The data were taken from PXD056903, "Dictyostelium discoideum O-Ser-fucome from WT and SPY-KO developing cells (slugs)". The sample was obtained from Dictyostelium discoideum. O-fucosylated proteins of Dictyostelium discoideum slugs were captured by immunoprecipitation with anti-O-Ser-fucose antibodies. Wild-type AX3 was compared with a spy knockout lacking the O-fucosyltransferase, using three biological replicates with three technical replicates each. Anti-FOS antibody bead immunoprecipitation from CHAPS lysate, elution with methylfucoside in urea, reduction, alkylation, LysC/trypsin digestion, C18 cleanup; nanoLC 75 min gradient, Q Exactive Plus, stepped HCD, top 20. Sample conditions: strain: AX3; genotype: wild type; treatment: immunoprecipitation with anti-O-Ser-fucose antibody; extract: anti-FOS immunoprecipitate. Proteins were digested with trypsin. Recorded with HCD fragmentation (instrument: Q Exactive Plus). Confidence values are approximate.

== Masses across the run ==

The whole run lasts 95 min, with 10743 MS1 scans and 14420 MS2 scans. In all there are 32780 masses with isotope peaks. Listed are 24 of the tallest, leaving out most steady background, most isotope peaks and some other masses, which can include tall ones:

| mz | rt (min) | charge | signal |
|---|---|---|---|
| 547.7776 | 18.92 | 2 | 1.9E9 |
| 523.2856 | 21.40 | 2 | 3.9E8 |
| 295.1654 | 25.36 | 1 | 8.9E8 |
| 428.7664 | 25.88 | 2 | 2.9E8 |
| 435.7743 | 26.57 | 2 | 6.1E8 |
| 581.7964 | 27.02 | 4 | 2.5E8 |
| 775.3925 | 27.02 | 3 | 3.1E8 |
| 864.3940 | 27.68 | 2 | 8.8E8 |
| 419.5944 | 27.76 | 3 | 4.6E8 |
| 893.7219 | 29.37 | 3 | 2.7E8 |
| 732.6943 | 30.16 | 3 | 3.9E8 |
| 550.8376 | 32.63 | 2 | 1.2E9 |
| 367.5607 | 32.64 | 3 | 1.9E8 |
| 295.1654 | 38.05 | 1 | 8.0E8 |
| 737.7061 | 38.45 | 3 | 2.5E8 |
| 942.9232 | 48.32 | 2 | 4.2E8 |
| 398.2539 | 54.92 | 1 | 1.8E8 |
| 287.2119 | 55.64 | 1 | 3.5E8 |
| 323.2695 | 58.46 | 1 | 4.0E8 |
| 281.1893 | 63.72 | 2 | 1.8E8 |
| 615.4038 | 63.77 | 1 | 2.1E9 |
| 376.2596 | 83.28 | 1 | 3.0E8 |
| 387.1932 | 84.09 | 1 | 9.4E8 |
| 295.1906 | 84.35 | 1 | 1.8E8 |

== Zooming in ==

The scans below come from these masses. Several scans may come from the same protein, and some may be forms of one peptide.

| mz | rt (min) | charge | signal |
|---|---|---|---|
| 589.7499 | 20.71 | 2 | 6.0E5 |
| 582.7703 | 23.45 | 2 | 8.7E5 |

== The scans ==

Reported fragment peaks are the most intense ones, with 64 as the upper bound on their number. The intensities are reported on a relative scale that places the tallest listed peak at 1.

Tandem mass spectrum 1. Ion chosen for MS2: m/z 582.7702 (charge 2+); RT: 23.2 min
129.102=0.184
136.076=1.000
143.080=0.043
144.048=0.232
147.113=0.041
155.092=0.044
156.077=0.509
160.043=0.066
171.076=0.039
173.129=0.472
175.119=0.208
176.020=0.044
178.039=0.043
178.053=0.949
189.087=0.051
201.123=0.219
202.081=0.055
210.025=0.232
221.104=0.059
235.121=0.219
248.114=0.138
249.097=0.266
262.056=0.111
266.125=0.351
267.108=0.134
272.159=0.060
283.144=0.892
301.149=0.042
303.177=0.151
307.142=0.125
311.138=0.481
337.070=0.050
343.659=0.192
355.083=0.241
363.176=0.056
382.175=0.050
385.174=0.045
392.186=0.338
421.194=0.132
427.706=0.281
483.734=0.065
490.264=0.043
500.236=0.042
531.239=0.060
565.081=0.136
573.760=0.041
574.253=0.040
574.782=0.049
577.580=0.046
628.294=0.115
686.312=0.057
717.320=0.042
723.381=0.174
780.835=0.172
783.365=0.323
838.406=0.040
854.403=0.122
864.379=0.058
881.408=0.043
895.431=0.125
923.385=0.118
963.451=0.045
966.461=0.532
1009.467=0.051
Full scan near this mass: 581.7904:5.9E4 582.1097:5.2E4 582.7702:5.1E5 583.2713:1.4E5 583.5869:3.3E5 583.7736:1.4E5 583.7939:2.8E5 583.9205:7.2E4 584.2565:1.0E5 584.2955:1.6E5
Proposed peptide: NSVFC(cam)LHC(cam)K
ID confidence: 55%
From: Electron transfer flavoprotein-ubiquinone oxidoreductase, mitochondrial (etfdh, Q54XM6), if the peptide is right
Annotation: 129.10: y1-H2O | 147.11: y1 | 202.08: b2 | 301.15: b3 | 307.14: y2 | 573.76: p-H2O++ | 574.25: p-NH3++ | 717.32: y5 | 864.38: y6 | 963.45: y7

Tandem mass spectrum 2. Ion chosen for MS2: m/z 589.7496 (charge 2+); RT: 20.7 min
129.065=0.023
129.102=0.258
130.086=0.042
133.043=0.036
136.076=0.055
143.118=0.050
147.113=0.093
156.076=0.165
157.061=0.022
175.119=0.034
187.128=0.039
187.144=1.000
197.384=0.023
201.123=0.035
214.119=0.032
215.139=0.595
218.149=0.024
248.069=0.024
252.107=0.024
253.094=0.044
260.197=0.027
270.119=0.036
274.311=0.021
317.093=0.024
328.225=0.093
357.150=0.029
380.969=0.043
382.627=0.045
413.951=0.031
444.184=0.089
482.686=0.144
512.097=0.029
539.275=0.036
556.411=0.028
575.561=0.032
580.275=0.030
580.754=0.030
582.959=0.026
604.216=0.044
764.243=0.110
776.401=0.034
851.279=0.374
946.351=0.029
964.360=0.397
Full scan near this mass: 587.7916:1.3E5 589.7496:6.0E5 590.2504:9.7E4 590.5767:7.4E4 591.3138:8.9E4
Proposed peptide: TLLSC(cam)C(cam)SSNH
ID confidence: 99%
From: Uncharacterized protein (DDB_G0271828, Q55AK9)
Annotation: 133.04: immonium C(cam) | 156.08: y1 | 187.14: a2 | 201.12: internal LS | 215.14: b2 | 248.07: internal SC(cam) | 253.09: y2-NH3 | 270.12: y2 | 328.23: b3 | 357.15: y3 | 382.63: y6++ | 444.18: y4 | 482.69: y8++ | 580.75: p-H2O++ | 604.22: y5 | 764.24: y6 | 851.28: y7 | 946.35: y8-H2O | 964.36: y8

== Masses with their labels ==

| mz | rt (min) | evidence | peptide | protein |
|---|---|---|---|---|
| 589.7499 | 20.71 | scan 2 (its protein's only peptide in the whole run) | TLLSC(cam)C(cam)SSNH | Uncharacterized protein (Q55AK9) (rests on one peptide) |
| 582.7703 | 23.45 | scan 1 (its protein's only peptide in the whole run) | NSVFC(cam)LHC(cam)K (uncertain) | etfdh, if the peptide is right (rests on one peptide) |